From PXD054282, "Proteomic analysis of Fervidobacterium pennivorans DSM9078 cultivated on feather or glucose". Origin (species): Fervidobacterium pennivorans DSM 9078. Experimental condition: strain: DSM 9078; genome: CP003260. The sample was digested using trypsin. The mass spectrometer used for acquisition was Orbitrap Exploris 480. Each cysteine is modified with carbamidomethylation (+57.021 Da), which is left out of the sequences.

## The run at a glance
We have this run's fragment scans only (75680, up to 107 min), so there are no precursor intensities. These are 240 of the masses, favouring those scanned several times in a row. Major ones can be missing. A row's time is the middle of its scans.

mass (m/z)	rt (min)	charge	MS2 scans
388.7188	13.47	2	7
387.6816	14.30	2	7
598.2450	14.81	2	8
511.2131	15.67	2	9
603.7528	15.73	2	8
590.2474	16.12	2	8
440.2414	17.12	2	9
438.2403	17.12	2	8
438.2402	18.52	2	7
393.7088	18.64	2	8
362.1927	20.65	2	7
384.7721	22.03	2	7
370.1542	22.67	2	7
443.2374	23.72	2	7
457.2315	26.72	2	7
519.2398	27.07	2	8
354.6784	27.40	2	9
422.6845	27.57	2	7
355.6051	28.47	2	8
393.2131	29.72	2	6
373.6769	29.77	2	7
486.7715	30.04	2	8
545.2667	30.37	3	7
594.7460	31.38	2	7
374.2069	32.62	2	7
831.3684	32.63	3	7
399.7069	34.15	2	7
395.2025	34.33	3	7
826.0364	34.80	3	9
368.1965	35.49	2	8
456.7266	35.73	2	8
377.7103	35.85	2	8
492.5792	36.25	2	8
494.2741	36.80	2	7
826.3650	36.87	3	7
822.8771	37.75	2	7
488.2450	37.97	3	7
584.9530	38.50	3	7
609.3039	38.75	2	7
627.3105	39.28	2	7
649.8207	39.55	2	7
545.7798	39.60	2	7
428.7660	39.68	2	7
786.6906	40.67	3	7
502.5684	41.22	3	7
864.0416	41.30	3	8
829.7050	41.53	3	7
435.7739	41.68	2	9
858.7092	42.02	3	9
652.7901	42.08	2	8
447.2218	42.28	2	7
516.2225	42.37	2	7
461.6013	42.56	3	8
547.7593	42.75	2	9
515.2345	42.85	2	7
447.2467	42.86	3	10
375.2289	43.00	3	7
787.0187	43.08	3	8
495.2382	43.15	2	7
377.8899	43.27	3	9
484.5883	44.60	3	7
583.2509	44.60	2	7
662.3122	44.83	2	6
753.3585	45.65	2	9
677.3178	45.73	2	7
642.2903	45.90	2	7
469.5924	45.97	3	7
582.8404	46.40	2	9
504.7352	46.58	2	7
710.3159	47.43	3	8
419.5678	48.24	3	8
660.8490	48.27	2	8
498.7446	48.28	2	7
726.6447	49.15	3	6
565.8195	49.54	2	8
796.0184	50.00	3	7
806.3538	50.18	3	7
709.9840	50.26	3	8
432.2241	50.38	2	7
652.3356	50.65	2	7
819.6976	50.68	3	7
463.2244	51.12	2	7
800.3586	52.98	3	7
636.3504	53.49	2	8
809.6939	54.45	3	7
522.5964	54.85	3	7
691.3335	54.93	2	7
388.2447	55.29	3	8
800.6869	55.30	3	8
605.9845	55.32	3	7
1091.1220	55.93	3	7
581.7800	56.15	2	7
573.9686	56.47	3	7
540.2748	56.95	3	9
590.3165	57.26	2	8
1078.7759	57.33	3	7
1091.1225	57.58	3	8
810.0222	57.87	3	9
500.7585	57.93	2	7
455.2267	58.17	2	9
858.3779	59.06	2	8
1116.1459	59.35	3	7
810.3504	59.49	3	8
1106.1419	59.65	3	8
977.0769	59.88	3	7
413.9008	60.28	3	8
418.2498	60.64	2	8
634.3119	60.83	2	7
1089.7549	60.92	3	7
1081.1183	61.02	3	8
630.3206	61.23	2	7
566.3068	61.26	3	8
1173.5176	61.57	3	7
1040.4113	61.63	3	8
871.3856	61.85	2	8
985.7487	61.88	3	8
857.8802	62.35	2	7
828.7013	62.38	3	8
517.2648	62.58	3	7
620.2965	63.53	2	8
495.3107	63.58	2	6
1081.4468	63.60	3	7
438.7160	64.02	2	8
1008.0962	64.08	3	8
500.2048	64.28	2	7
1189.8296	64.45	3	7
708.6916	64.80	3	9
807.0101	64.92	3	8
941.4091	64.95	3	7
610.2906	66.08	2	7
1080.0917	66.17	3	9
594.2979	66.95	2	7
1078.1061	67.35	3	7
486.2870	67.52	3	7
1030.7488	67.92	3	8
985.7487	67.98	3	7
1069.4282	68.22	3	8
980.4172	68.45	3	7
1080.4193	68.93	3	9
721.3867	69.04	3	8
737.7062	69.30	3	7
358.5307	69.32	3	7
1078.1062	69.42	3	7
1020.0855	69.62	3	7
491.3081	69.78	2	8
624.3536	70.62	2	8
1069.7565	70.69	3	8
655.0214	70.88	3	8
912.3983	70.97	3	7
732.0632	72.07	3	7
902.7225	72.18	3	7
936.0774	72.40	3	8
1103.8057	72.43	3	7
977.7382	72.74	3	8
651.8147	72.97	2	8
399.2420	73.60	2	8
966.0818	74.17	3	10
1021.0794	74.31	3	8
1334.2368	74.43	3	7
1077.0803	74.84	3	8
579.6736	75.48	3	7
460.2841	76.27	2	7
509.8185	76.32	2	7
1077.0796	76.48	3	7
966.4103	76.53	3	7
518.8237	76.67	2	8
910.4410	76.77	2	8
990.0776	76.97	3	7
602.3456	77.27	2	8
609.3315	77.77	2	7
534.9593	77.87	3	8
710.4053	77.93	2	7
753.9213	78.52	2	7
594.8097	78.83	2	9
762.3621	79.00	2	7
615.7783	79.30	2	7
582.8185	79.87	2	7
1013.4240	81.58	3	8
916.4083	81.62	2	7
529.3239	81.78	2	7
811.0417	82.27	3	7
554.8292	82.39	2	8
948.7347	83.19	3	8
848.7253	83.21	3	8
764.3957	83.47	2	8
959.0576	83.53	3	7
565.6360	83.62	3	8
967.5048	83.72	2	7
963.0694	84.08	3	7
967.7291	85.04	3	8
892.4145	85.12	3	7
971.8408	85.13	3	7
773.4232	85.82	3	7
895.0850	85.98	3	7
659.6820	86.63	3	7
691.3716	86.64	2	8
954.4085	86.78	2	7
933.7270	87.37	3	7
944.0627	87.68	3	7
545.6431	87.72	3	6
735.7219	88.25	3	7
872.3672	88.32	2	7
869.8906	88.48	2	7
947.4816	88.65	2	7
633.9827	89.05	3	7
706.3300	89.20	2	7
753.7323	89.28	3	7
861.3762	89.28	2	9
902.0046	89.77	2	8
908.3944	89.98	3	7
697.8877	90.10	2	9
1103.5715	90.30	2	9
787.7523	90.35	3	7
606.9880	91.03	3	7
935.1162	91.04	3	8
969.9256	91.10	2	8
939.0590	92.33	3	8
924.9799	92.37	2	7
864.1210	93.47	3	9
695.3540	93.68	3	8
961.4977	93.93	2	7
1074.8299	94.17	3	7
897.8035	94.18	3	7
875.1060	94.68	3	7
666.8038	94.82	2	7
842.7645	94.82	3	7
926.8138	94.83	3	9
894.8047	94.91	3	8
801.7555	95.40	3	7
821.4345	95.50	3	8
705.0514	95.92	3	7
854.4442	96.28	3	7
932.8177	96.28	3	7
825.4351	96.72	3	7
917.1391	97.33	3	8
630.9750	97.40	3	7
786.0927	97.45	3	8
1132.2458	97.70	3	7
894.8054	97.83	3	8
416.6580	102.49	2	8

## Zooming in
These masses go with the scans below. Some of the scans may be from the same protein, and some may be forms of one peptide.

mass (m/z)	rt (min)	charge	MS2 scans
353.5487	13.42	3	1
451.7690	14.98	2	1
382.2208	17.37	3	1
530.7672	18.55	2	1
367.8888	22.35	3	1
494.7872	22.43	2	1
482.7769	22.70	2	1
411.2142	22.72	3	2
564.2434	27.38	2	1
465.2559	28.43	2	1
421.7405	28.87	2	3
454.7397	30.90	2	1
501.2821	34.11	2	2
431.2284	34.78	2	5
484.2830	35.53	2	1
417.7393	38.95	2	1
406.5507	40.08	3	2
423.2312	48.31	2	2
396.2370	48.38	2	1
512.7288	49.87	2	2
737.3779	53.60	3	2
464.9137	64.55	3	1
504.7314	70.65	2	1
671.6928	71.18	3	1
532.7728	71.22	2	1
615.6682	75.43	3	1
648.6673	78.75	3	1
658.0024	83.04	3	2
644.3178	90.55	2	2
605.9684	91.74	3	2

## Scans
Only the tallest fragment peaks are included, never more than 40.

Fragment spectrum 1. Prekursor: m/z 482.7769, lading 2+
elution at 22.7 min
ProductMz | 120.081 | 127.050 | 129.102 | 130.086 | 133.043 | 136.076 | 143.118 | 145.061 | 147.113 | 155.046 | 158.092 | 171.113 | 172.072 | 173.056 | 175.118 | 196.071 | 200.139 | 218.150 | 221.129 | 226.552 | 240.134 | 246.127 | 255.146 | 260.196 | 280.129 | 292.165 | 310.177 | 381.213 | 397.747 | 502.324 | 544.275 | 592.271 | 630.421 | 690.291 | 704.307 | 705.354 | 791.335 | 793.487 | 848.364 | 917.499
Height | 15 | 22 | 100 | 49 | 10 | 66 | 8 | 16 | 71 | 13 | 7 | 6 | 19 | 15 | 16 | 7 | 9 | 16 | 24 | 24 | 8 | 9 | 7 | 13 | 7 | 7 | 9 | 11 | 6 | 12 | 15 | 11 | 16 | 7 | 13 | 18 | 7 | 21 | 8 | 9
Peptide candidates:
* GNYKEILK: 0.99
Source protein: Carbohydrate ABC transporter membrane protein 1, CUT1 family (Ferpe_0194, H9UA02)
Fragment matches: y1 (147.113) | y2 (260.196) | y4 (502.324) | y5 (630.421) | y6 (793.487) | b2 (172.072) | b5 (592.271) | b6 (705.354) | y1-H2O (129.102) | y1-NH3 (130.086) | b2-NH3 (155.046) | internal YK (292.165) | imm. Y (136.076)

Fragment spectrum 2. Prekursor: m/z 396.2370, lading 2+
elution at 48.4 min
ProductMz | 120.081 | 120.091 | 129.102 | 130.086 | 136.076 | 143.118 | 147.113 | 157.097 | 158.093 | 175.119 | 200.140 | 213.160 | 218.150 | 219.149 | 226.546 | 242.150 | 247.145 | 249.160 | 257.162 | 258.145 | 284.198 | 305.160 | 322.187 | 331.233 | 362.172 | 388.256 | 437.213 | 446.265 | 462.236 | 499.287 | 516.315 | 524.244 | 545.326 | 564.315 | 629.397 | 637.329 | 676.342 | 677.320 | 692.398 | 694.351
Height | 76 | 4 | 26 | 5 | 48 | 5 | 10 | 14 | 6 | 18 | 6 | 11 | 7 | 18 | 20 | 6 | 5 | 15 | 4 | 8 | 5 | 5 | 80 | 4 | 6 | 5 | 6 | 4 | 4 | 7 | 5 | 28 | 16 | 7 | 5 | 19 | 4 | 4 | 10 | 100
Peptide candidates:
* VFVDLAK: 0.99
Source protein: Electron transfer flavoprotein, alpha subunit (Ferpe_0710, H9UBE0)
Fragment matches: y1 (147.113) | y2 (218.150) | y3 (331.233) | y4 (446.265) | y5 (545.326) | y6 (692.398) | b2 (247.145) | y1-H2O (129.102) | y1-NH3 (130.086) | y2-H2O (200.140) | a2 (219.149) | internal FVD (362.172) | imm. F (120.081)
Probably co-isolated: VGLSDFR (2+), giving b2 (157.097) | y1 (175.119) | y2 (322.187) | y3 (437.213) | y4 (524.244) | y5 (637.329) | y6 (694.351)

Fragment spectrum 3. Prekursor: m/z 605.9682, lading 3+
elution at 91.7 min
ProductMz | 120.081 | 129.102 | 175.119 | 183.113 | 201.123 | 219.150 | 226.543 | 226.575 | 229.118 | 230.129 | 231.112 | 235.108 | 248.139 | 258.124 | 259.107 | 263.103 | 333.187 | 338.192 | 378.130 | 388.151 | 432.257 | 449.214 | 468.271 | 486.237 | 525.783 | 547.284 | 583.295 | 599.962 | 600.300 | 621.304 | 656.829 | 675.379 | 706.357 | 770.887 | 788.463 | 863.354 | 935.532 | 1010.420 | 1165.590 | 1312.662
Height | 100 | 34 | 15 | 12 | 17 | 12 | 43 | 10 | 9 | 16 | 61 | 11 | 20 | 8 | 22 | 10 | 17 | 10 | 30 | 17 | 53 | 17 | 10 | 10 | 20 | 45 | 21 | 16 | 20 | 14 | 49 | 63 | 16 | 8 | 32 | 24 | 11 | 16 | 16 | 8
Peptide candidates:
* QFEVFDDFIKDVGTR: 0.99
Source protein: Diguanylate cyclase (GGDEF) domain-containing protein (Ferpe_0074, H9U9P3)
Fragment matches: y1 (175.119) | y3 (333.187) | y4 (432.257) | y5 (547.284) | y6 (675.379) | y6^2+ (338.192) | y7 (788.463) | y8 (935.532) | y8^2+ (468.271) | y9^2+ (525.783) | y10 (1165.590) | y10^2+ (583.295) | y11 (1312.662) | y11^2+ (656.829) | y12^2+ (706.357) | y13^2+ (770.887) | b2-H2O (258.124) | b2-NH3 (259.107) | b3-NH3 (388.151) | b4-H2O (486.237) | b7-H2O (863.354) | b8-H2O (1010.420) | a2 (248.139) | p-H2O^3+ (599.962) | p-NH3^3+ (600.300) | internal EV-CO (201.123) | internal EV (229.118) | internal FD-CO (235.108) | internal FD (263.103) | internal FDD (378.130) | imm. F (120.081)

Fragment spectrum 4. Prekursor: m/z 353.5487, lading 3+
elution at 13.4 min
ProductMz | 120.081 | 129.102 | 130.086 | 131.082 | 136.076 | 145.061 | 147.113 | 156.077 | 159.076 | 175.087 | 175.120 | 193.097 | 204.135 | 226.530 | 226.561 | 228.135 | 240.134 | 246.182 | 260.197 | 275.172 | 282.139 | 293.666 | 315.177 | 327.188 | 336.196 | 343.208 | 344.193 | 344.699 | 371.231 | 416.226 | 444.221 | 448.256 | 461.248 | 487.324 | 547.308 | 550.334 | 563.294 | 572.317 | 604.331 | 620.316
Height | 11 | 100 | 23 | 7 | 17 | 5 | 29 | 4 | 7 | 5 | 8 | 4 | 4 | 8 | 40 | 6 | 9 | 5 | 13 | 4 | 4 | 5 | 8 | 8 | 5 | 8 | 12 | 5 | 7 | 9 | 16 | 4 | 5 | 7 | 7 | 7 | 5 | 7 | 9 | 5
Peptide candidates:
* RGTEKVQLK: 0.99
Source protein: Beta sliding clamp (Ferpe_1608, H9UDS4)
Fragment matches: y1 (147.113) | y2 (260.197) | y4 (487.324) | b3 (315.177) | b4 (444.221) | b5 (572.317) | b6^2+ (336.196) | y1-H2O (129.102) | y1-NH3 (130.086) | y3-NH3 (371.231) | b6-H2O^2+ (327.188) | b8-NH3^2+ (448.256) | a4 (416.226)

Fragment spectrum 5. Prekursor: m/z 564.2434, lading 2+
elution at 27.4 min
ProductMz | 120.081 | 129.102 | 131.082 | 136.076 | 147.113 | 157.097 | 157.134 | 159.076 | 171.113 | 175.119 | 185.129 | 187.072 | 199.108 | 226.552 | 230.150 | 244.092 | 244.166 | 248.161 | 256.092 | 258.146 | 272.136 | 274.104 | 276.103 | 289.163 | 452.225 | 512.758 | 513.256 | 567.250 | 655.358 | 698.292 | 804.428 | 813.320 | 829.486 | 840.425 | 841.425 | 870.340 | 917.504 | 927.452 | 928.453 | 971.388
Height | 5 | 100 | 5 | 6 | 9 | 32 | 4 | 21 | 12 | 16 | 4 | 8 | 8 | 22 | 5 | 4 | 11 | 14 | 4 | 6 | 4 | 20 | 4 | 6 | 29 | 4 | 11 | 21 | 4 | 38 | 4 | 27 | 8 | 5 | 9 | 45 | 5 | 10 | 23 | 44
Peptide candidates:
* GVTGDMDYNR: 0.99
Source protein: Diguanylate cyclase (GGDEF) domain-containing protein (Ferpe_0074, H9U9P3)
Fragment matches: y1 (175.119) | y2 (289.163) | y3 (452.225) | y4 (567.250) | y5 (698.292) | y6 (813.320) | y7 (870.340) | y8 (971.388) | b2 (157.097) | b3 (258.146) | y2-NH3 (272.136) | a2 (129.102) | a3 (230.150) | internal TG-CO (131.082) | internal TG (159.076) | internal TGD-H2O (256.092) | internal TGD (274.104) | imm. Y (136.076)

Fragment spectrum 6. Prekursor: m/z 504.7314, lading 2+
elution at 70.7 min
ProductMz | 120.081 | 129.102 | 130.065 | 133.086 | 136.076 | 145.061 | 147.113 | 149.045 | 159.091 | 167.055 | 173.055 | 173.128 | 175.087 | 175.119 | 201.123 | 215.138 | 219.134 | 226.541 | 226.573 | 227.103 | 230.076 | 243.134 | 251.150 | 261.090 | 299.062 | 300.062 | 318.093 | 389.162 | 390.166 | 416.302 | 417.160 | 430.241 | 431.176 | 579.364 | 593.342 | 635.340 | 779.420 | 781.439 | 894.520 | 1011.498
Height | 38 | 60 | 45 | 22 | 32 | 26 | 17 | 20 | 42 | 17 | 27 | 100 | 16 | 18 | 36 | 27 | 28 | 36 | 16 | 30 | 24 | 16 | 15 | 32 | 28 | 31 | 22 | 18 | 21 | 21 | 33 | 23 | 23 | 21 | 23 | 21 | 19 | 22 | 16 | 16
Peptide candidates:
* ISDDVMELS: 0.50
Source protein: Beta sliding clamp (Ferpe_1608, H9UDS4), if the peptide is right
Fragment matches: y2 (219.134) | b2 (201.123) | b4 (431.176) | a2 (173.128)

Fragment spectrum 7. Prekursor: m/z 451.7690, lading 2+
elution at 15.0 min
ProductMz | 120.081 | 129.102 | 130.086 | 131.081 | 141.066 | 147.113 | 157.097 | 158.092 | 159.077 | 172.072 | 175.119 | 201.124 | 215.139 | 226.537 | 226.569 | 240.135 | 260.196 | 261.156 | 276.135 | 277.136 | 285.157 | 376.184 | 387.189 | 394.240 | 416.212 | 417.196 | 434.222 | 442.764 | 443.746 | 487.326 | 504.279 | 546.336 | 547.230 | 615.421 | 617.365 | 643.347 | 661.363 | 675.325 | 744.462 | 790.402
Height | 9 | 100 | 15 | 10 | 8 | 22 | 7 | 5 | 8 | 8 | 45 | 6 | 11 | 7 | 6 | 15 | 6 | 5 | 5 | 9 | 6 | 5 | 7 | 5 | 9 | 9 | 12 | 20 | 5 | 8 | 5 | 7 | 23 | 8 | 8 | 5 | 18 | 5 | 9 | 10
Compared with scan 4, this peptide measures about 156.10 Da lighter. Shared peaks include scan 4's y1, y2 and y4. Moved by the same mass: scan 4's b3 to 159.077 (b2 here), b5 to 416.212 (b4 here).
Peptide candidates:
* GTEKVQLK: 0.99
Source protein: Beta sliding clamp (Ferpe_1608, H9UDS4)
Fragment matches: y1 (147.113) | y2 (260.196) | y4 (487.326) | y5 (615.421) | y6 (744.462) | b2 (159.077) | b4 (416.212) | b6 (643.347) | y1-H2O (129.102) | y1-NH3 (130.086) | b2-H2O (141.066) | a2 (131.081) | p-H2O^2+ (442.764)
Probably co-isolated: NGLIKDGGK (2+), giving b2 (172.072) | y3 (261.156) | b3 (285.157) | y4 (376.184) | y5 (504.279) | y6 (617.365)

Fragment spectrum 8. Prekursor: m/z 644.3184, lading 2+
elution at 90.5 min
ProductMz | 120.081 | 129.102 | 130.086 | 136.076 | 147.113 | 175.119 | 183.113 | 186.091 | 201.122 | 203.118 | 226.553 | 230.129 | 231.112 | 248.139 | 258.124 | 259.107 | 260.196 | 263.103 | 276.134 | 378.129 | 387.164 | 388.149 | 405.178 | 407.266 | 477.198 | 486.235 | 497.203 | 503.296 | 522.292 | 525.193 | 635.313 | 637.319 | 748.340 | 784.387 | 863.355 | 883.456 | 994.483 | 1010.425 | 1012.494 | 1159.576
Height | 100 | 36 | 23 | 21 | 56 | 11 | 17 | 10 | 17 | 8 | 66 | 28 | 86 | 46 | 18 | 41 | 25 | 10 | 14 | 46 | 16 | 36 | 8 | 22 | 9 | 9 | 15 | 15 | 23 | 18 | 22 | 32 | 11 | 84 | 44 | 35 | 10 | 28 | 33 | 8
Against scan 3, the neutral mass is about 528.26 Da lighter. Shifted by that mass: that scan's y6 to 147.113 (y1 here), y7 to 260.196 (y2 here), y8 to 407.266 (y3 here), y10 to 637.319 (y5 here), y11 to 784.387 (y6 here).
Peptide candidates:
* QFEVFDDFIK: 0.99
Source protein: Diguanylate cyclase (GGDEF) domain-containing protein (Ferpe_0074, H9U9P3)
Fragment matches: y1 (147.113) | y2 (260.196) | y3 (407.266) | y4 (522.292) | y5 (637.319) | y6 (784.387) | y7 (883.456) | y8 (1012.494) | y9 (1159.576) | b2 (276.134) | b3 (405.178) | y1-H2O (129.102) | y1-NH3 (130.086) | y8-H2O (994.483) | b2-H2O (258.124) | b2-NH3 (259.107) | b3-H2O (387.164) | b3-NH3 (388.149) | b4-H2O (486.235) | b7-H2O (863.355) | b8-H2O (1010.425) | a2 (248.139) | p-H2O^2+ (635.313) | internal FD (263.103) | internal FDD (378.129) | internal VFDD (477.198) | imm. F (120.081)

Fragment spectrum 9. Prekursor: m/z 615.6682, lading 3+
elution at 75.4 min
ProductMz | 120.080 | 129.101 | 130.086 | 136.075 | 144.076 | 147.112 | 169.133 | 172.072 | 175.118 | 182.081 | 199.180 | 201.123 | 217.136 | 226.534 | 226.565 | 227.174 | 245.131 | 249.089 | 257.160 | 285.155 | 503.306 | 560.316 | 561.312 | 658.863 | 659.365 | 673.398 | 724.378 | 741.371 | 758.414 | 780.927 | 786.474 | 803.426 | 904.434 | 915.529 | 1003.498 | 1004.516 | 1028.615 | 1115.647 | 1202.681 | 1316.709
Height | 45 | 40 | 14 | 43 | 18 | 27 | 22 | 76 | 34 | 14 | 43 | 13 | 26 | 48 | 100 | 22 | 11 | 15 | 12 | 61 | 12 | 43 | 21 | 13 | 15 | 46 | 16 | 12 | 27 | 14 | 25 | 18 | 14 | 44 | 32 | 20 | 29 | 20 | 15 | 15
Peptide candidates:
* NGILMNSSLEILGEAKR: 0.99
Source protein: Electron transfer flavoprotein, alpha subunit (Ferpe_0710, H9UBE0)
Fragment matches: y1 (175.118) | y5 (560.316) | y6 (673.398) | y7 (786.474) | y8 (915.529) | y9 (1028.615) | y10 (1115.647) | y11 (1202.681) | y12 (1316.709) | y12^2+ (658.863) | y13^2+ (724.378) | y14^2+ (780.927) | b2 (172.072) | b3 (285.155) | a2 (144.076) | a3 (257.160) | internal IL-CO (199.180) | internal SL (201.123) | internal LM-CO (217.136) | internal IL (227.174) | internal LM (245.131) | y12^2+ isotope (659.365)

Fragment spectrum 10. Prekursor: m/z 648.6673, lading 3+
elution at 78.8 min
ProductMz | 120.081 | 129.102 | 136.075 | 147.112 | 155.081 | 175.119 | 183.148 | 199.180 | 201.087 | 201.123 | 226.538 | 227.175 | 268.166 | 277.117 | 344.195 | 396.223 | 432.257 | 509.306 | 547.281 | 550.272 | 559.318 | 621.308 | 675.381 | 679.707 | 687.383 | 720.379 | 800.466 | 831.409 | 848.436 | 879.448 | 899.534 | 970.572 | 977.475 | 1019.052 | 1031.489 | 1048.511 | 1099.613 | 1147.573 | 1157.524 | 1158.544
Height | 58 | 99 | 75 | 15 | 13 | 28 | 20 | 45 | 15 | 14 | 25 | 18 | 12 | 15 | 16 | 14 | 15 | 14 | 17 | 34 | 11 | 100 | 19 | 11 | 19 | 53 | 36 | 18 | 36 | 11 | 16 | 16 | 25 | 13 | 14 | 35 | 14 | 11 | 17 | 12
Relative to scan 3, this peptide measures about 128.10 Da heavier. The peaks in common include scan 3's y1, y4, y5 and y6.
Peptide candidates:
* KQFEVFDDFIKDVGTR: 0.90
Source protein: Diguanylate cyclase (GGDEF) domain-containing protein (Ferpe_0074, H9U9P3)
Fragment matches: y1 (175.119) | y4 (432.257) | y5 (547.281) | y6 (675.381) | y10-H2O (1147.573) | b2-H2O^2+ (120.081)

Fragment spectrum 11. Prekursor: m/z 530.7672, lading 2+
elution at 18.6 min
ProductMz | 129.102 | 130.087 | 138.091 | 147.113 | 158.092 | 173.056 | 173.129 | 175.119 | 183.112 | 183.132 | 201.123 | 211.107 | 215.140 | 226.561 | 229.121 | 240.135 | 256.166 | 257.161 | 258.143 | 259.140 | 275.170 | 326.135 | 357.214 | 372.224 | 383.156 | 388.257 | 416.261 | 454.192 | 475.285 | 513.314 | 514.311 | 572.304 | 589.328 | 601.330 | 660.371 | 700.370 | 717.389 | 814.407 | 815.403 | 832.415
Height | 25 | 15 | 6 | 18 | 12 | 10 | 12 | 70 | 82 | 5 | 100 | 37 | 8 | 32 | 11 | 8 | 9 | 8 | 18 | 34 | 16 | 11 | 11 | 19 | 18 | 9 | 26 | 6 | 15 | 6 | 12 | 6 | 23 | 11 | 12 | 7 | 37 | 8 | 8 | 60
Peptide candidates:
* EVDGANSLQK: 0.99
Source protein: Carbohydrate ABC transporter membrane protein 1, CUT1 family (Ferpe_0194, H9UA02)
Fragment matches: y1 (147.113) | y2 (275.170) | y3 (388.257) | y4 (475.285) | y5 (589.328) | y6 (660.371) | y7 (717.389) | y8 (832.415) | b2 (229.121) | y1-H2O (129.102) | y1-NH3 (130.087) | y2-H2O (257.161) | y2-NH3 (258.143) | y5-NH3 (572.304) | y7-NH3 (700.370) | y8-H2O (814.407) | y8-NH3 (815.403) | b2-H2O (211.107) | b3-H2O (326.135) | b4-H2O (383.156) | b5-H2O (454.192) | a2 (201.123) | internal DG (173.056)

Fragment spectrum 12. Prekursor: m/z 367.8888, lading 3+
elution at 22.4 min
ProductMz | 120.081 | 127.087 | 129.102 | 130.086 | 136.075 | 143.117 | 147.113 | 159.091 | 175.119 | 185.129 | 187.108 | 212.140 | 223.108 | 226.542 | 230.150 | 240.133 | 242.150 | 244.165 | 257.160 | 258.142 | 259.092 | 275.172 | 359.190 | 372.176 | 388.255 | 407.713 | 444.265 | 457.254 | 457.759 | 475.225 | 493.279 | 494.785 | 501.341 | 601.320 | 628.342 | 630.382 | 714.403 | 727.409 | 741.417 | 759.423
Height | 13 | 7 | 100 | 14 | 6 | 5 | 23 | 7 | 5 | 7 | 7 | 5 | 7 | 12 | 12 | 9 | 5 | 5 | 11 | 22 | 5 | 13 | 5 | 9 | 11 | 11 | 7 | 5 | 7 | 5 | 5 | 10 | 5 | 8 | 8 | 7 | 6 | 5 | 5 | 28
Peptide candidates:
* LTKEELIQK: 0.99
Source protein: Diguanylate cyclase (GGDEF) domain-containing protein (Ferpe_0074, H9U9P3)
Fragment matches: y1 (147.113) | y2 (275.172) | y3 (388.255) | y4 (501.341) | y5 (630.382) | y6 (759.423) | y7^2+ (444.265) | y8^2+ (494.785) | b5 (601.320) | b6 (714.403) | y1-H2O (129.102) | y1-NH3 (130.086) | y2-H2O (257.160) | y2-NH3 (258.142) | y6-H2O (741.417) | internal TKE (359.190) | internal EEL (372.176)

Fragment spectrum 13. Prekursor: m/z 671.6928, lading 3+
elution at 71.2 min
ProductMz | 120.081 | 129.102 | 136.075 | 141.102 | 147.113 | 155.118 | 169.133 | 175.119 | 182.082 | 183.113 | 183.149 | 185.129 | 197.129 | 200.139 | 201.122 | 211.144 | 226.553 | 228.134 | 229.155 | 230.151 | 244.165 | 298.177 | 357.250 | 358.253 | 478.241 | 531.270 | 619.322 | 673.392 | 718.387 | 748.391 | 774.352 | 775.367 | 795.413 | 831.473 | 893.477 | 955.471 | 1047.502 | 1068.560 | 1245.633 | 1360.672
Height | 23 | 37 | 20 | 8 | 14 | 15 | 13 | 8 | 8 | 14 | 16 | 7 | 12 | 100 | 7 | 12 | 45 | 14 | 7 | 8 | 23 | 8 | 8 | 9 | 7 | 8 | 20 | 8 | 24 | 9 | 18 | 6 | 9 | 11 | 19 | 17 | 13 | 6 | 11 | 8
Peptide candidates:
* NIPVTKDGEDLIVNFNPK: 0.99
Source protein: Beta sliding clamp (Ferpe_1608, H9UDS4)
Fragment matches: y1 (147.113) | y2 (244.165) | y5 (619.322) | y6 (718.387) | y7 (831.473) | y11 (1245.633) | y12 (1360.672) | y14^2+ (795.413) | y16^2+ (893.477) | b2 (228.134) | y1-H2O (129.102) | a2 (200.139) | internal PV-CO (169.133) | internal VT-H2O (183.113) | internal IP-CO (183.149) | internal PV (197.129) | internal VT (201.122) | internal IP (211.144) | internal TK (230.151) | internal PVT (298.177) | imm. F (120.081)

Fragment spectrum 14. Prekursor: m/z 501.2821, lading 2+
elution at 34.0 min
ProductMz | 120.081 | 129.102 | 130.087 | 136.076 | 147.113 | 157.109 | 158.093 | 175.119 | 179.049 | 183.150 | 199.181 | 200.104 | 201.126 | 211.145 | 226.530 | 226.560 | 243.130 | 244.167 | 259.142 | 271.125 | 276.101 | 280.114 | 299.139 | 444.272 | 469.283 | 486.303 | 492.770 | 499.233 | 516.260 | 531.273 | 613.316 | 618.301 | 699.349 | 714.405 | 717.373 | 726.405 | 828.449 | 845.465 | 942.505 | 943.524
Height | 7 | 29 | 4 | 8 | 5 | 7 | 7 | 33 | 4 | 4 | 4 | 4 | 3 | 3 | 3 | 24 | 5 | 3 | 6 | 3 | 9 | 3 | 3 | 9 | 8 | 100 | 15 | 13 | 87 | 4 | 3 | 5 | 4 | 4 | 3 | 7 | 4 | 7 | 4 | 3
Peptide candidates:
* RMIDPLTR: 0.99
Source protein: Diguanylate cyclase (GGDEF) domain-containing protein (Ferpe_0074, H9U9P3)
Fragment matches: y1 (175.119) | y4 (486.303) | y6 (714.405) | y7 (845.465) | b4 (516.260) | b5 (613.316) | b6 (726.405) | y1-H2O (157.109) | y1-NH3 (158.093) | y2-NH3 (259.142) | y4-NH3 (469.283) | b2-NH3 (271.125) | b4-NH3 (499.233) | p-NH3^2+ (492.770) | internal PL-CO (183.150) | internal PL (211.145)

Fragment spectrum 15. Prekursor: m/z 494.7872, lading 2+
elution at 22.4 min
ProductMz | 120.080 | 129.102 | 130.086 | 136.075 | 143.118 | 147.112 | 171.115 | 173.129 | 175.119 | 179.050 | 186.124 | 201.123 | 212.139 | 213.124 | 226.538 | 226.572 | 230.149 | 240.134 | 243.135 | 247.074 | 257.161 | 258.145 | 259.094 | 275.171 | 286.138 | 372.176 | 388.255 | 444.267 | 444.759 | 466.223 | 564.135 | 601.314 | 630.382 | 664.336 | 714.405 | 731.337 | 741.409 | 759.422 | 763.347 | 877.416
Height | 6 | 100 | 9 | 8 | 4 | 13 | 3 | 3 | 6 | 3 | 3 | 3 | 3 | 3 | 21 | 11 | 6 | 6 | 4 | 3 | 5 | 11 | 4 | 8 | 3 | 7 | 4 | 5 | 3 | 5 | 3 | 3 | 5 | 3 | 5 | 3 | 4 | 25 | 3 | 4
Against scan 12, the neutral mass is about 113.08 Da lighter. Recurring here: scan 12's y1, y2, y3, y5, y6 and y7^2+. Moved by the same mass: scan 12's b6 to 601.314 (b5 here).
Peptide candidates:
* TKEELIQK: 0.99
Source protein: Diguanylate cyclase (GGDEF) domain-containing protein (Ferpe_0074, H9U9P3)
Fragment matches: y1 (147.112) | y2 (275.171) | y3 (388.255) | y5 (630.382) | y6 (759.422) | y7^2+ (444.267) | b2 (230.149) | b5 (601.314) | b6 (714.405) | y1-H2O (129.102) | y1-NH3 (130.086) | y2-H2O (257.161) | y2-NH3 (258.145) | y6-H2O (741.409) | b2-H2O (212.139) | b2-NH3 (213.124) | internal EEL (372.176)

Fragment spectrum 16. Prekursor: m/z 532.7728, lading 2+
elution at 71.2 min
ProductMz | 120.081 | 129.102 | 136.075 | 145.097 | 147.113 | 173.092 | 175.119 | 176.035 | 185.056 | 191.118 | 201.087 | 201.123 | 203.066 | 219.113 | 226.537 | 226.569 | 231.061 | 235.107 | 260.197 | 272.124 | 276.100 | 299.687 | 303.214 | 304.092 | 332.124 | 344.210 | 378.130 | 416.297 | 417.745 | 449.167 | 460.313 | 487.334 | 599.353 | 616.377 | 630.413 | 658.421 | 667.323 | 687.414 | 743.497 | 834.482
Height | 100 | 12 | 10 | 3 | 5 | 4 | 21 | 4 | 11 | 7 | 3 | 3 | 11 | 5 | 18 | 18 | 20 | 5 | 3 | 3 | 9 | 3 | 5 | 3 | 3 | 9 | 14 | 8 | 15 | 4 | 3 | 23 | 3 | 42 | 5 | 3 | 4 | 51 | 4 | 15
Peptide candidates:
* DDFAEALKR: 0.99
Source protein: Beta sliding clamp (Ferpe_1608, H9UDS4)
Fragment matches: y1 (175.119) | y2 (303.214) | y3 (416.297) | y4 (487.334) | y5 (616.377) | y6 (687.414) | y6^2+ (344.210) | y7 (834.482) | y7^2+ (417.745) | b2 (231.061) | b3 (378.130) | b4 (449.167) | y5-NH3 (599.353) | y5-H2O^2+ (299.687) | a2 (203.066) | internal AE-CO (173.092) | internal FA-CO (191.118) | internal AE (201.087) | internal FA (219.113) | internal AEA (272.124) | imm. F (120.081)

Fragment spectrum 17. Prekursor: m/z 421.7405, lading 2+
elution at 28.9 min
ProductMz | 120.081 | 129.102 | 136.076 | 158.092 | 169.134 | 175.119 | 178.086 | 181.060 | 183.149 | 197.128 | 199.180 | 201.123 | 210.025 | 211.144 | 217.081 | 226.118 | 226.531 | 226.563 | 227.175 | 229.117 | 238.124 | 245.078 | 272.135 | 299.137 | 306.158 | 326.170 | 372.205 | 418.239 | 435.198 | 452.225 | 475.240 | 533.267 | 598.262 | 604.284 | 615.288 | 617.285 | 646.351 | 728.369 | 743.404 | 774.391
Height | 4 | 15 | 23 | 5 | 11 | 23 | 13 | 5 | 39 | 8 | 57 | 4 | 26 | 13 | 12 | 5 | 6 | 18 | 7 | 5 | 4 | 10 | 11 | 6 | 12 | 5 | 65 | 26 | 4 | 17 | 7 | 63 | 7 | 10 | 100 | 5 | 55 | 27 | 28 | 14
Peptide candidates:
* VPLDSVGR: 0.99
Source protein: Diguanylate cyclase (GGDEF) domain-containing protein (Ferpe_0074, H9U9P3)
Fragment matches: y1 (175.119) | y4 (418.239) | y5 (533.267) | y6 (646.351) | y7 (743.404) | y7^2+ (372.205) | b2 (197.128) | y1-NH3 (158.092) | a2 (169.134) | internal PLD (326.170)

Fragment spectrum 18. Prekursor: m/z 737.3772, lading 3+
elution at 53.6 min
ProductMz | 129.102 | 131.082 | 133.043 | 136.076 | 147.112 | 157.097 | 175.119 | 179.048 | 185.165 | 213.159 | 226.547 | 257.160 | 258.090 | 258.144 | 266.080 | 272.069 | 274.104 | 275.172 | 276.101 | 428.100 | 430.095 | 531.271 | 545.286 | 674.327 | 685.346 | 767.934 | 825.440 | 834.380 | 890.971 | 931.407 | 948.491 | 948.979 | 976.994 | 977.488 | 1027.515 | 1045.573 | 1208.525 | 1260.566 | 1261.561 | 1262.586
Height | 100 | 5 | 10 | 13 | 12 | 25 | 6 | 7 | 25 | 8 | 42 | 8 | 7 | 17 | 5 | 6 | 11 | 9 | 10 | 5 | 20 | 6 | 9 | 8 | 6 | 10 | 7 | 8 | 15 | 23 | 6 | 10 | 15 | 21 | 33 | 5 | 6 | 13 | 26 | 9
Peptide candidates:
* GVTGDMDYNRLTKEELIQK: 0.90
Source protein: Diguanylate cyclase (GGDEF) domain-containing protein (Ferpe_0074, H9U9P3)
Fragment matches: y1 (147.112) | y2 (275.172) | y12^2+ (767.934) | y13^2+ (825.440) | y14^2+ (890.971) | y15^2+ (948.491) | y16^2+ (976.994) | y17^2+ (1027.515) | y17^3+ (685.346) | b2 (157.097) | b3 (258.144) | y2-H2O (257.160) | a2 (129.102) | internal TGD (274.104) | imm. Y (136.076) | y16^2+ isotope (977.488)

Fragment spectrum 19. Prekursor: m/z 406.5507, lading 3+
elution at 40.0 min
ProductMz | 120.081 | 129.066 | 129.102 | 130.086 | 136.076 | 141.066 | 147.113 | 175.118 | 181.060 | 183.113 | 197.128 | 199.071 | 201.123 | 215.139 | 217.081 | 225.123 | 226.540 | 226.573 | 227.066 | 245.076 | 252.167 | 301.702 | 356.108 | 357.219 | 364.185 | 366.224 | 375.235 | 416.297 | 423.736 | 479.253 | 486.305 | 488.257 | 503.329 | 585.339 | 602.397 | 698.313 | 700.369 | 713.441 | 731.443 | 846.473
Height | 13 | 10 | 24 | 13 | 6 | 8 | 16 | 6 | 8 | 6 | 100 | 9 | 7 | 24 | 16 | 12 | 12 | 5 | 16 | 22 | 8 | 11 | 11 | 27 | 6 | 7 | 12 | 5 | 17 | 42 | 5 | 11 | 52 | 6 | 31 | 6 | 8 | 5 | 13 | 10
Peptide candidates:
* ELEDEVSRLK: 0.99
Source protein: Diguanylate cyclase (GGDEF) domain-containing protein (Ferpe_0074, H9U9P3)
Fragment matches: y1 (147.113) | y3 (416.297) | y4 (503.329) | y4^2+ (252.167) | y5 (602.397) | y5^2+ (301.702) | y6 (731.443) | y6^2+ (366.224) | y7 (846.473) | y7^2+ (423.736) | y8^2+ (488.257) | y1-H2O (129.102) | y1-NH3 (130.086) | y4-NH3 (486.305) | y6-H2O^2+ (357.219) | y8-H2O^2+ (479.253) | b2-H2O (225.123) | a2 (215.139) | internal ED-CO (217.081) | internal ED-H2O (227.066) | internal ED (245.076)

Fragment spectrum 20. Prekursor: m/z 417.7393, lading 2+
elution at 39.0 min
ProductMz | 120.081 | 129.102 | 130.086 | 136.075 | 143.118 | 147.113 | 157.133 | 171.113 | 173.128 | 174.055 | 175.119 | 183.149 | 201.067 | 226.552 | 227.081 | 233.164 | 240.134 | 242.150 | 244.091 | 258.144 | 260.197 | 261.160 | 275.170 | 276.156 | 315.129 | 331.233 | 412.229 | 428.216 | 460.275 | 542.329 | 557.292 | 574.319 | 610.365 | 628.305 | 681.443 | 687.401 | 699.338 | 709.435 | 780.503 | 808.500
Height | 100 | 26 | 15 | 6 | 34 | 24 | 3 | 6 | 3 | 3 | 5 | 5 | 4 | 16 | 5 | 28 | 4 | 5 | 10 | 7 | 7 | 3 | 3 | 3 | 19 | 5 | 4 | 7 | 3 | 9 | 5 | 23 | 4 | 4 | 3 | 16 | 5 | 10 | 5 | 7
Peptide candidates:
* FLNEAIK: 0.99
Source protein: Beta sliding clamp (Ferpe_1608, H9UDS4)
Fragment matches: y1 (147.113) | y2 (260.197) | y3 (331.233) | y4 (460.275) | y5 (574.319) | y6 (687.401) | b2 (261.160) | y1-H2O (129.102) | y1-NH3 (130.086) | y5-NH3 (557.292) | a2 (233.164) | internal NE (244.091) | internal NEA (315.129) | internal LNEA (428.216) | imm. F (120.081)

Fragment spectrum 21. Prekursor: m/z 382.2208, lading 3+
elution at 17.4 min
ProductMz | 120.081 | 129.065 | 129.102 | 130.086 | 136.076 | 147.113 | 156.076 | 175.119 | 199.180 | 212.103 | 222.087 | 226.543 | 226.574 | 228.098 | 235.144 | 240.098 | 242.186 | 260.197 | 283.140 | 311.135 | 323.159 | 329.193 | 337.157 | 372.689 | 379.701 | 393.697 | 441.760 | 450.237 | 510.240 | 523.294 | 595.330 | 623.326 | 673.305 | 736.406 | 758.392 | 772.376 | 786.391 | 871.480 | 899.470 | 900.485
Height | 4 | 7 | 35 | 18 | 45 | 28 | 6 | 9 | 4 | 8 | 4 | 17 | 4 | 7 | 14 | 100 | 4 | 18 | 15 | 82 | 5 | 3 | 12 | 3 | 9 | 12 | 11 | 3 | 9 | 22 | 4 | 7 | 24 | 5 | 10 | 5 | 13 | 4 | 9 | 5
Peptide candidates:
* VYSREHILK: 0.99
Source protein: Diguanylate cyclase (GGDEF) domain-containing protein (Ferpe_0074, H9U9P3)
Fragment matches: y1 (147.113) | y2 (260.197) | y7^2+ (441.760) | y8^2+ (523.294) | b6 (772.376) | y1-H2O (129.102) | y1-NH3 (130.086) | y2-H2O (242.186) | a2 (235.144) | internal SREH (510.240) | imm. Y (136.076)

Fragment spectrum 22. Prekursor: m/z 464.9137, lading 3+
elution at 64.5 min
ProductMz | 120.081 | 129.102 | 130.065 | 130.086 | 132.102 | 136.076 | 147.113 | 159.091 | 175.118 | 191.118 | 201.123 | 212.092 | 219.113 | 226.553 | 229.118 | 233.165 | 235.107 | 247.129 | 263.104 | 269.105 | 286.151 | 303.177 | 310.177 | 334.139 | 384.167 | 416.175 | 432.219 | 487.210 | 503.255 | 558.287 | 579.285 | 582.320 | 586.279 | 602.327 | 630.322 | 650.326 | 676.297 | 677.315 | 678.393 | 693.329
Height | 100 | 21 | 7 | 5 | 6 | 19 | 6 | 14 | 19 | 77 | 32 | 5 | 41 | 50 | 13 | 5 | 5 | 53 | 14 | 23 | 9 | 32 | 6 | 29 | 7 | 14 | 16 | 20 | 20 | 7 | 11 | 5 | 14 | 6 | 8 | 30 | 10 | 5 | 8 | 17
Peptide candidates:
* SKDIWIFAEQR: 0.99
Source protein: Electron transfer flavoprotein, alpha subunit (Ferpe_0710, H9UBE0)
Fragment matches: y1 (175.118) | y2 (303.177) | y3 (432.219) | y4 (503.255) | y5 (650.326) | b5 (630.322) | y2-NH3 (286.151) | a5 (602.327) | imm. F (120.081) | imm. W (159.091)
Probably co-isolated: MHFAVINFEQR (3+), giving b2 (269.105) | b3 (416.175) | b4 (487.210) | y4 (579.285) | b5 (586.279) | y5 (693.329)

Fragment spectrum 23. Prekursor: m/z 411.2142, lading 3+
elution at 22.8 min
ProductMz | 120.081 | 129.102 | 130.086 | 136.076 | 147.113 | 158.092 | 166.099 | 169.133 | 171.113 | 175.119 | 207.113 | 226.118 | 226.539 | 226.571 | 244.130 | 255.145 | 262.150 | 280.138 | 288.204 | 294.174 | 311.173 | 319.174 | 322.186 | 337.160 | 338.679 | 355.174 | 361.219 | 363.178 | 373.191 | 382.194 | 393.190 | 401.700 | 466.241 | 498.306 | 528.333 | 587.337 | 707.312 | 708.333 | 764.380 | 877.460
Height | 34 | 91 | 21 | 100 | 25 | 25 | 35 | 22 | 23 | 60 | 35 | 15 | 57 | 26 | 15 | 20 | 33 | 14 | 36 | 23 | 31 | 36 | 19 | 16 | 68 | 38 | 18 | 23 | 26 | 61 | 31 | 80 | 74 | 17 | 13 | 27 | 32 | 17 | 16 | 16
Peptide candidates:
* VRELEDEVSR: 0.90
Source protein: Diguanylate cyclase (GGDEF) domain-containing protein (Ferpe_0074, H9U9P3)
Fragment matches: y1 (175.119) | y2 (262.150) | y3 (361.219) | b4 (498.306) | y1-NH3 (158.092) | b2-NH3^2+ (120.081) | b6-NH3^2+ (363.178)

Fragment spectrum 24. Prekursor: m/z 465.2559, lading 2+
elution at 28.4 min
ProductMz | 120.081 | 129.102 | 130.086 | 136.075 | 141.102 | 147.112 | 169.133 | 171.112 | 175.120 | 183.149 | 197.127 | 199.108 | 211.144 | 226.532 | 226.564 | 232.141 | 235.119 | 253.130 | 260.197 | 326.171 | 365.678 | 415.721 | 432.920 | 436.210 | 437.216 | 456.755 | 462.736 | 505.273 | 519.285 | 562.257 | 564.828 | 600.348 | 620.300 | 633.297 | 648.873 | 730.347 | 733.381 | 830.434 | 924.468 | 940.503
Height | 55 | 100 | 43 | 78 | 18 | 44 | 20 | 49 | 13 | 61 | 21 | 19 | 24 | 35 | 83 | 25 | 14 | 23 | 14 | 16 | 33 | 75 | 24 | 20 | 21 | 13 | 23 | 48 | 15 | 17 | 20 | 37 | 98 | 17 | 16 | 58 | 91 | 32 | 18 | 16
Against scan 17, this peptide measures about 87.03 Da heavier. The peaks in common include that scan's b2. Moved by the same mass, divided by the ion's charge: that scan's y4 to 505.273 (y5 here), y5 to 620.300 (y6 here), y6 to 733.381 (y7 here), y7 to 830.434 (y8 here), y7^2+ to 415.721 (y8^2+ here).
Peptide candidates:
* VPLDSVGRS: 0.99
Source protein: Diguanylate cyclase (GGDEF) domain-containing protein (Ferpe_0074, H9U9P3)
Fragment matches: y5 (505.273) | y6 (620.300) | y7 (733.381) | y8 (830.434) | y8^2+ (415.721) | b2 (197.127) | a2 (169.133) | internal PLD (326.171)

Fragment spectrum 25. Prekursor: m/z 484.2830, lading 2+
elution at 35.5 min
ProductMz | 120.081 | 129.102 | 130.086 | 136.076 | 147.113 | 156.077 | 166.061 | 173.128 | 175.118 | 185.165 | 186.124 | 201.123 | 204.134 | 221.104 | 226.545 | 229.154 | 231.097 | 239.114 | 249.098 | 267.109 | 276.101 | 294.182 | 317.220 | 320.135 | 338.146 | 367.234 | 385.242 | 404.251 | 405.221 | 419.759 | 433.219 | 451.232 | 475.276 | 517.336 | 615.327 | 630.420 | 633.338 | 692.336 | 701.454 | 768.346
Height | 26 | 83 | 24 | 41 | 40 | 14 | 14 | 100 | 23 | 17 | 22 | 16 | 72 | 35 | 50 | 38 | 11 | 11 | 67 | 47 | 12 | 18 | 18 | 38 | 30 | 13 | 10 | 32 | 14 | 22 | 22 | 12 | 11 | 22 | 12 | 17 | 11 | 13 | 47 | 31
Peptide candidates:
* EHALLSIGK: 0.99
Source protein: Diguanylate cyclase (GGDEF) domain-containing protein (Ferpe_0074, H9U9P3)
Fragment matches: y1 (147.113) | y2 (204.134) | y3 (317.220) | y4 (404.251) | y5 (517.336) | y6 (630.420) | y7 (701.454) | y8^2+ (419.759) | b2 (267.109) | b3 (338.146) | b4 (451.232) | y1-H2O (129.102) | y1-NH3 (130.086) | y2-H2O (186.124) | b2-H2O (249.098) | b3-H2O (320.135) | b4-H2O (433.219) | b6-H2O (633.338) | a2 (239.114) | p-H2O^2+ (475.276) | internal LS-CO (173.128) | internal LS (201.123) | internal ALLS (385.242)

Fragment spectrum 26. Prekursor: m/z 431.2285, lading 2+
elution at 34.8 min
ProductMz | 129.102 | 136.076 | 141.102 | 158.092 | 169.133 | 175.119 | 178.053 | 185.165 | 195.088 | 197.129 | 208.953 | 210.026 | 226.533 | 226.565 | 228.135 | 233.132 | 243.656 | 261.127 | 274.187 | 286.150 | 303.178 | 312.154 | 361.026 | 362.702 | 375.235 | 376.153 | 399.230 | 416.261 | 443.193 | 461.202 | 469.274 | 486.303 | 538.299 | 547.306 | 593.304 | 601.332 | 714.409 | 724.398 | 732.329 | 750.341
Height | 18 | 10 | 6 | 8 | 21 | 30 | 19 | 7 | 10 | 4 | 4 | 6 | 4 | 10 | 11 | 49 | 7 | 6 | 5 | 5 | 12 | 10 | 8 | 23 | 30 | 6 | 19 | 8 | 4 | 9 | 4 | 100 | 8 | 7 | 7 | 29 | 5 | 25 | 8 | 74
Against scan 14, the neutral mass is about 140.11 Da lighter. Shared peaks include scan 14's y1, y4 and y6. Shifted by that mass: that scan's b4 to 376.153 (b3 here).
Peptide candidates:
* M(ox)IDPLTR: 0.99
Source protein: Diguanylate cyclase (GGDEF) domain-containing protein (Ferpe_0074, H9U9P3)
Fragment matches: y1 (175.119) | y4 (486.303) | y4^2+ (243.656) | y5 (601.332) | y6 (714.409) | b2 (261.127) | b3 (376.153) | y1-NH3 (158.092) | y4-NH3 (469.274) | b2-CH4SO (197.129) | b3-CH4SO (312.154) | a2 (233.132) | p-CH4SO^2+ (399.230)

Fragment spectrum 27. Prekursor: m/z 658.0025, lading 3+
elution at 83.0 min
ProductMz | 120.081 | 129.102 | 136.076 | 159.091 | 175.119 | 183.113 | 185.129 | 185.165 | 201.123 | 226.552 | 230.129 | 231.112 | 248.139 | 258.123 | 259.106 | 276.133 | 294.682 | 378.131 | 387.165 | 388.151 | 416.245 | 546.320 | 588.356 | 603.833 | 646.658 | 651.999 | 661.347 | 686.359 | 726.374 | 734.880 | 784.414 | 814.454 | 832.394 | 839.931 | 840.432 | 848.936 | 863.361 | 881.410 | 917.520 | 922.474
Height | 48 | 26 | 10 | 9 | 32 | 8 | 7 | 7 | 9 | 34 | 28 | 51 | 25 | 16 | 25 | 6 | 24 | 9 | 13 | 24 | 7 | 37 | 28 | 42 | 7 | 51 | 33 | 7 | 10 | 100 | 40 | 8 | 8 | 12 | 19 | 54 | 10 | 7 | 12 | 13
Against scan 3, the neutral mass is about 156.10 Da heavier. Recurring here: scan 3's y1. Moved by the same mass, divided by the ion's charge: scan 3's y4 to 588.356 (y5 here), y6^2+ to 416.245 (y7^2+ here), y8^2+ to 546.320 (y9^2+ here), y9^2+ to 603.833 (y10^2+ here), y10^2+ to 661.347 (y11^2+ here).
Peptide candidates:
* QFEVFDDFIKDVGTRR: 0.99
Source protein: Diguanylate cyclase (GGDEF) domain-containing protein (Ferpe_0074, H9U9P3)
Fragment matches: y1 (175.119) | y5 (588.356) | y5^2+ (294.682) | y7^2+ (416.245) | y9^2+ (546.320) | y10^2+ (603.833) | y11^2+ (661.347) | y12^2+ (734.880) | y13^2+ (784.414) | y14^2+ (848.936) | y15^2+ (922.474) | b2 (276.133) | y6-NH3 (686.359) | y7-NH3 (814.454) | y12-NH3^2+ (726.374) | y14-H2O^2+ (839.931) | b2-H2O (258.123) | b2-NH3 (259.106) | b3-H2O (387.165) | b3-NH3 (388.151) | b7-H2O (863.361) | a2 (248.139) | p-H2O^3+ (651.999) | internal FDD (378.131) | imm. F (120.081) | y14-H2O^2+ isotope (840.432)

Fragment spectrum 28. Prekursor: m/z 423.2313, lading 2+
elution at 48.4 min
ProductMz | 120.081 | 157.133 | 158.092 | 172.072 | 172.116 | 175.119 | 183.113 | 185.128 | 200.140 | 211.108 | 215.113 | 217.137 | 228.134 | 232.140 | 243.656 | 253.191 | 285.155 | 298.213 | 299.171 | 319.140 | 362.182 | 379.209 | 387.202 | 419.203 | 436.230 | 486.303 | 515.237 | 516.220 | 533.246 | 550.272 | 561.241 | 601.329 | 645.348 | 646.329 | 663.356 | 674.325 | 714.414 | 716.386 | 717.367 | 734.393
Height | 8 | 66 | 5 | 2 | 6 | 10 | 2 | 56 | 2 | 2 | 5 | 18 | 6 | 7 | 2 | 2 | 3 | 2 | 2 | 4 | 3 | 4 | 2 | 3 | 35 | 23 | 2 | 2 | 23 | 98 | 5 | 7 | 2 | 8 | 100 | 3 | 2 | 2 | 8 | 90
Relative to scan 26, this peptide measures about 15.99 Da lighter. Shared peaks include scan 26's y1, y4, y4^2+, y5 and y6.
Peptide candidates:
* MIDPLTR: 0.90
Source protein: Diguanylate cyclase (GGDEF) domain-containing protein (Ferpe_0074, H9U9P3)
Fragment matches: y1 (175.119) | y4 (486.303) | y4^2+ (243.656) | y5 (601.329) | y6 (714.414) | y1-NH3 (158.092) | a2 (217.137)

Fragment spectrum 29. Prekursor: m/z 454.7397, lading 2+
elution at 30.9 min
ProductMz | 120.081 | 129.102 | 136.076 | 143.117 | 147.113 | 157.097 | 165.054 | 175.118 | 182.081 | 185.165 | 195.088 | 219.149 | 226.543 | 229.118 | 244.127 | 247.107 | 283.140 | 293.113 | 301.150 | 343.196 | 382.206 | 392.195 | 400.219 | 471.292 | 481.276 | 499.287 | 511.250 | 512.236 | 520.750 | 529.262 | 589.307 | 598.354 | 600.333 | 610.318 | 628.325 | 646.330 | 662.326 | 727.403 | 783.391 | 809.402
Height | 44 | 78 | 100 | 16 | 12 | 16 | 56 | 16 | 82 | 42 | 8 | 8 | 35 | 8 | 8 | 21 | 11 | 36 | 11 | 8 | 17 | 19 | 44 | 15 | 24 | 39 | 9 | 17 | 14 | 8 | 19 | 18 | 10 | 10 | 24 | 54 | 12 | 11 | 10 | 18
Peptide candidates:
* VGDKVVEY: 0.99
Source protein: Carbohydrate ABC transporter membrane protein 1, CUT1 family (Ferpe_0194, H9UA02)
Fragment matches: y1 (182.081) | y7 (809.402) | b2 (157.097) | b4 (400.219) | b5 (499.287) | b6 (598.354) | b7 (727.403) | y2-H2O (293.113) | b4-H2O (382.206) | b5-H2O (481.276) | a2 (129.102) | a3 (244.127) | a5 (471.292) | internal VE (229.118) | internal GDK (301.150) | internal DKV (343.196) | imm. Y (136.076)

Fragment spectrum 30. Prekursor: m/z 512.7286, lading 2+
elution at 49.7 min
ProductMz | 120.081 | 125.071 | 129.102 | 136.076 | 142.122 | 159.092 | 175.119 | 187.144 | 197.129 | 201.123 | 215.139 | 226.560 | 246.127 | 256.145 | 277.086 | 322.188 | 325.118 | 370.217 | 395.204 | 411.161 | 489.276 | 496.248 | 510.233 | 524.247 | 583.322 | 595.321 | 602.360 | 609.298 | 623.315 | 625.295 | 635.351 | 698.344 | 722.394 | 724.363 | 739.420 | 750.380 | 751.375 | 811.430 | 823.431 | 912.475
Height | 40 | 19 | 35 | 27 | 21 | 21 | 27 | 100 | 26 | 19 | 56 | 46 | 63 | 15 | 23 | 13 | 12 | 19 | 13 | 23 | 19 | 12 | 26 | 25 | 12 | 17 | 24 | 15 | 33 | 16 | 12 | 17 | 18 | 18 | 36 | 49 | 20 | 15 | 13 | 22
Peptide candidates: unknown

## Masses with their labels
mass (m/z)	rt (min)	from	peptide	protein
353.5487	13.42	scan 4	RGTEKVQLK	Beta sliding clamp (H9UDS4)
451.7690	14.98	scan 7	GTEKVQLK	Beta sliding clamp (H9UDS4)
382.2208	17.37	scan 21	VYSREHILK	Diguanylate cyclase (GGDEF) domain-containing protein (H9U9P3)
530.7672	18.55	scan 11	EVDGANSLQK	Carbohydrate ABC transporter membrane protein 1, CUT1 family (H9UA02)
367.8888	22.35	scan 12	LTKEELIQK	Diguanylate cyclase (GGDEF) domain-containing protein (H9U9P3)
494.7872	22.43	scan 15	TKEELIQK	Diguanylate cyclase (GGDEF) domain-containing protein (H9U9P3)
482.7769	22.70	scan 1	GNYKEILK	Carbohydrate ABC transporter membrane protein 1, CUT1 family (H9UA02)
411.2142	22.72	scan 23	VRELEDEVSR	Diguanylate cyclase (GGDEF) domain-containing protein (H9U9P3)
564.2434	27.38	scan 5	GVTGDMDYNR	Diguanylate cyclase (GGDEF) domain-containing protein (H9U9P3)
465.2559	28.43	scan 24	VPLDSVGRS	Diguanylate cyclase (GGDEF) domain-containing protein (H9U9P3)
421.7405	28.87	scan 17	VPLDSVGR	Diguanylate cyclase (GGDEF) domain-containing protein (H9U9P3)
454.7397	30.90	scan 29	VGDKVVEY	Carbohydrate ABC transporter membrane protein 1, CUT1 family (H9UA02)
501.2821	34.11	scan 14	RMIDPLTR	Diguanylate cyclase (GGDEF) domain-containing protein (H9U9P3)
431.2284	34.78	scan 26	M(ox)IDPLTR	Diguanylate cyclase (GGDEF) domain-containing protein (H9U9P3)
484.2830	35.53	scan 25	EHALLSIGK	Diguanylate cyclase (GGDEF) domain-containing protein (H9U9P3)
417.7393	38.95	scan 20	FLNEAIK	Beta sliding clamp (H9UDS4)
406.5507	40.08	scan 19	ELEDEVSRLK	Diguanylate cyclase (GGDEF) domain-containing protein (H9U9P3)
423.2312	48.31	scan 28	MIDPLTR	Diguanylate cyclase (GGDEF) domain-containing protein (H9U9P3)
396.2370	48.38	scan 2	VFVDLAK	Electron transfer flavoprotein, alpha subunit (H9UBE0)
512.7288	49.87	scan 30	unassigned	-
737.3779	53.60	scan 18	GVTGDMDYNRLTKEELIQK	Diguanylate cyclase (GGDEF) domain-containing protein (H9U9P3)
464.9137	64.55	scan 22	SKDIWIFAEQR	Electron transfer flavoprotein, alpha subunit (H9UBE0)
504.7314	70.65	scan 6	ISDDVMELS (only a guess)	Beta sliding clamp (H9UDS4), if the peptide is right
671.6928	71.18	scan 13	NIPVTKDGEDLIVNFNPK	Beta sliding clamp (H9UDS4)
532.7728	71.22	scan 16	DDFAEALKR	Beta sliding clamp (H9UDS4)
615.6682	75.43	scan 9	NGILMNSSLEILGEAKR	Electron transfer flavoprotein, alpha subunit (H9UBE0)
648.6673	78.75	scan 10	KQFEVFDDFIKDVGTR	Diguanylate cyclase (GGDEF) domain-containing protein (H9U9P3)
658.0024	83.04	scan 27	QFEVFDDFIKDVGTRR	Diguanylate cyclase (GGDEF) domain-containing protein (H9U9P3)
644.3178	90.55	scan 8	QFEVFDDFIK	Diguanylate cyclase (GGDEF) domain-containing protein (H9U9P3)
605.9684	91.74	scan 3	QFEVFDDFIKDVGTR	Diguanylate cyclase (GGDEF) domain-containing protein (H9U9P3)

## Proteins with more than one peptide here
- Scans 1, 11 and 29: 3 peptides of Carbohydrate ABC transporter membrane protein 1, CUT1 family (Ferpe_0194, H9UA02). These scans cover residues 61-68, 337-346 and 433-440 of its 442 residues.
- Scans 2, 9 and 22: 3 peptides of Electron transfer flavoprotein, alpha subunit (Ferpe_0710, H9UBE0). These scans cover residues 2-29 and 81-87 of its 287 residues.
- Scans 3, 5, 8, 10, 12, 14, 15, 17, 18, 19, 21, 23, 24, 25, 26, 27 and 28: 16 peptides of Diguanylate cyclase (GGDEF) domain-containing protein (Ferpe_0074, H9U9P3). These scans cover residues 2-32, 51-83, 118-126 and 134-142 of its 199 residues.
- Scans 4, 7, 13, 16 and 20: 5 peptides of Beta sliding clamp (Ferpe_1608, H9UDS4). These scans cover residues 262-270, 277-285 and 306-330 of its 367 residues. Scan 6 may belong here too.